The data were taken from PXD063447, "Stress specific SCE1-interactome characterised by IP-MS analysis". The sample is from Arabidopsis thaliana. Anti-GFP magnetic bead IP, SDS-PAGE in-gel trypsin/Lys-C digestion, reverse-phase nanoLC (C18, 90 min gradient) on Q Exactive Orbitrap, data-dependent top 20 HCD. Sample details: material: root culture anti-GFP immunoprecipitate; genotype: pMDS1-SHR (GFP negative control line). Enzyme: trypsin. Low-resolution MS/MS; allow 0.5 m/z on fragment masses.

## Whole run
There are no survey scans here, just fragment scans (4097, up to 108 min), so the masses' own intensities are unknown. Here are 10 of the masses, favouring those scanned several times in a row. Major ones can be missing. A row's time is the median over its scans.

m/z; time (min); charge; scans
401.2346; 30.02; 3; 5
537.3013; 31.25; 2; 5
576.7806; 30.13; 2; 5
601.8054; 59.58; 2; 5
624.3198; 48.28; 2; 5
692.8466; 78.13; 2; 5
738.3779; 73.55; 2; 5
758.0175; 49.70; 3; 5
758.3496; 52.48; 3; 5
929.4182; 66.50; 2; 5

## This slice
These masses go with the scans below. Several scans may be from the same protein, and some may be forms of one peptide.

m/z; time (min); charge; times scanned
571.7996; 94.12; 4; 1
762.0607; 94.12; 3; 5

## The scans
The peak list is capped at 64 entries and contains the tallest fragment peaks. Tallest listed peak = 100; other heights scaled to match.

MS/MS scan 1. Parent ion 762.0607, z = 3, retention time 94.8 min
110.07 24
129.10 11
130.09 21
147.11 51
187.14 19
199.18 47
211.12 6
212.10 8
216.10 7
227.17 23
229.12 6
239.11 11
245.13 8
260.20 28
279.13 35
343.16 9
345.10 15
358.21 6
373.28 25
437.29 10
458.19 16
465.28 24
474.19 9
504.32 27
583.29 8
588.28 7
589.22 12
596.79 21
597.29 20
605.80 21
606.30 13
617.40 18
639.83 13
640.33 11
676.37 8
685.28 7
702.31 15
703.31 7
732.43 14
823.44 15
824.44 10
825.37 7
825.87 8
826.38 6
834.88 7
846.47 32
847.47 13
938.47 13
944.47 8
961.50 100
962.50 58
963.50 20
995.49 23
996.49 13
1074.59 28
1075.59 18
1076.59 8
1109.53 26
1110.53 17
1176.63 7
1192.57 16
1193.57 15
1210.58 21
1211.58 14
Interpretation: IITHPNFNGNTLDNDIMLIK isolated at M+1 (high)
Protein: Trypsin (P00761, Sus scrofa), a common contaminant
Ion assignments:
* 110.07 = immonium H
* 129.10 = y_1-H2O
* 130.09 = y_1-NH3
* 147.11 = y_1
* 187.14 = y_3 2+
* 199.18 = a_2
* 227.17 = b_2
* 260.20 = y_2
* 373.28 = y_3
* 437.29 = a_4
* 465.28 = b_4
* 504.32 = y_4
* 588.28 = y_10 2+
* 596.79 = b_11-NH3 2+ or b_11-H2O 2+
* 605.80 = b_11 2+
* 617.40 = y_5
* 676.37 = b_6
* 732.43 = y_6
* 823.44 = b_7
* 824.44 = b_7 isotope
* 846.47 = y_7
* 847.47 = y_7 isotope
* 944.47 = y_8-NH3
* 961.50 = y_8
* 962.50 = y_8 isotope
* 1074.59 = y_9
* 1075.59 = y_9 isotope
* 1192.57 = b_11-NH3
* 1193.57 = b_11-NH3 isotope

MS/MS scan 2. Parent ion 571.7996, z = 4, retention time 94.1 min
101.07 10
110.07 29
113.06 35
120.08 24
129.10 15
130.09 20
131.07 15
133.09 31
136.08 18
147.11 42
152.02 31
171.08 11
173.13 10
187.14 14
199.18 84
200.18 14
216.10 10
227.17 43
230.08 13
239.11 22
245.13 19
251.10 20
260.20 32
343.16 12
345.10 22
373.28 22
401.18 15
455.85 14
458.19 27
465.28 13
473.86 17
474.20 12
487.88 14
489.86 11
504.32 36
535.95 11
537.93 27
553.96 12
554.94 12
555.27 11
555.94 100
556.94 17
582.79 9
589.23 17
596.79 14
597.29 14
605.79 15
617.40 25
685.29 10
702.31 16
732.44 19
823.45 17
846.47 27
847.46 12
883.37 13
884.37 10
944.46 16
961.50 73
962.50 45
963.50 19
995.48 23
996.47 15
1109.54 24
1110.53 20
Interpretation: IITHPNFNGNTLDNDIMLIK isolated at M+1 (high)
Protein: Trypsin (P00761, Sus scrofa), a common contaminant
Ion assignments:
* 110.07 = immonium H
* 120.08 = immonium F
* 129.10 = y_1-H2O
* 130.09 = y_1-NH3
* 147.11 = y_1
* 187.14 = y_3 2+
* 199.18 = a_2
* 227.17 = b_2
* 260.20 = y_2
* 373.28 = y_3
* 465.28 = b_4
* 504.32 = y_4
* 537.93 = y_9 2+
* 555.27 = b_10 2+
* 605.79 = b_11 2+
* 617.40 = y_5
* 732.44 = y_6
* 823.45 = b_7
* 846.47 = y_7
* 847.46 = y_7 isotope
* 944.46 = y_8-NH3
* 961.50 = y_8
* 962.50 = y_8 isotope

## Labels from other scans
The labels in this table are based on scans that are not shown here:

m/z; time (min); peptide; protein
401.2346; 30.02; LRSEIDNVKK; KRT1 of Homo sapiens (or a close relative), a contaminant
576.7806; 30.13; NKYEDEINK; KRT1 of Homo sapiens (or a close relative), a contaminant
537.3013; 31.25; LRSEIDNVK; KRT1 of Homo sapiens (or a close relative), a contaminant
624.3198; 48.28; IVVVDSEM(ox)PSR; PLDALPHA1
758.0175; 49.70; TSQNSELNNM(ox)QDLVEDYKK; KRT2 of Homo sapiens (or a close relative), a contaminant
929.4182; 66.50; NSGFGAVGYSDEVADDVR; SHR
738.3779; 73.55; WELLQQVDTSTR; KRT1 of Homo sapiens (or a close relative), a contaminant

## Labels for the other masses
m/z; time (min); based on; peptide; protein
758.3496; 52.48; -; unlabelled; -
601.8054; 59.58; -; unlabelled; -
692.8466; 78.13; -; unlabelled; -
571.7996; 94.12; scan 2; IITHPNFNGNTLDNDIMLIK isolated at M+1; Trypsin (P00761) of Sus scrofa, a contaminant
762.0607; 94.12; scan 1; IITHPNFNGNTLDNDIMLIK isolated at M+1; Trypsin (P00761) of Sus scrofa, a contaminant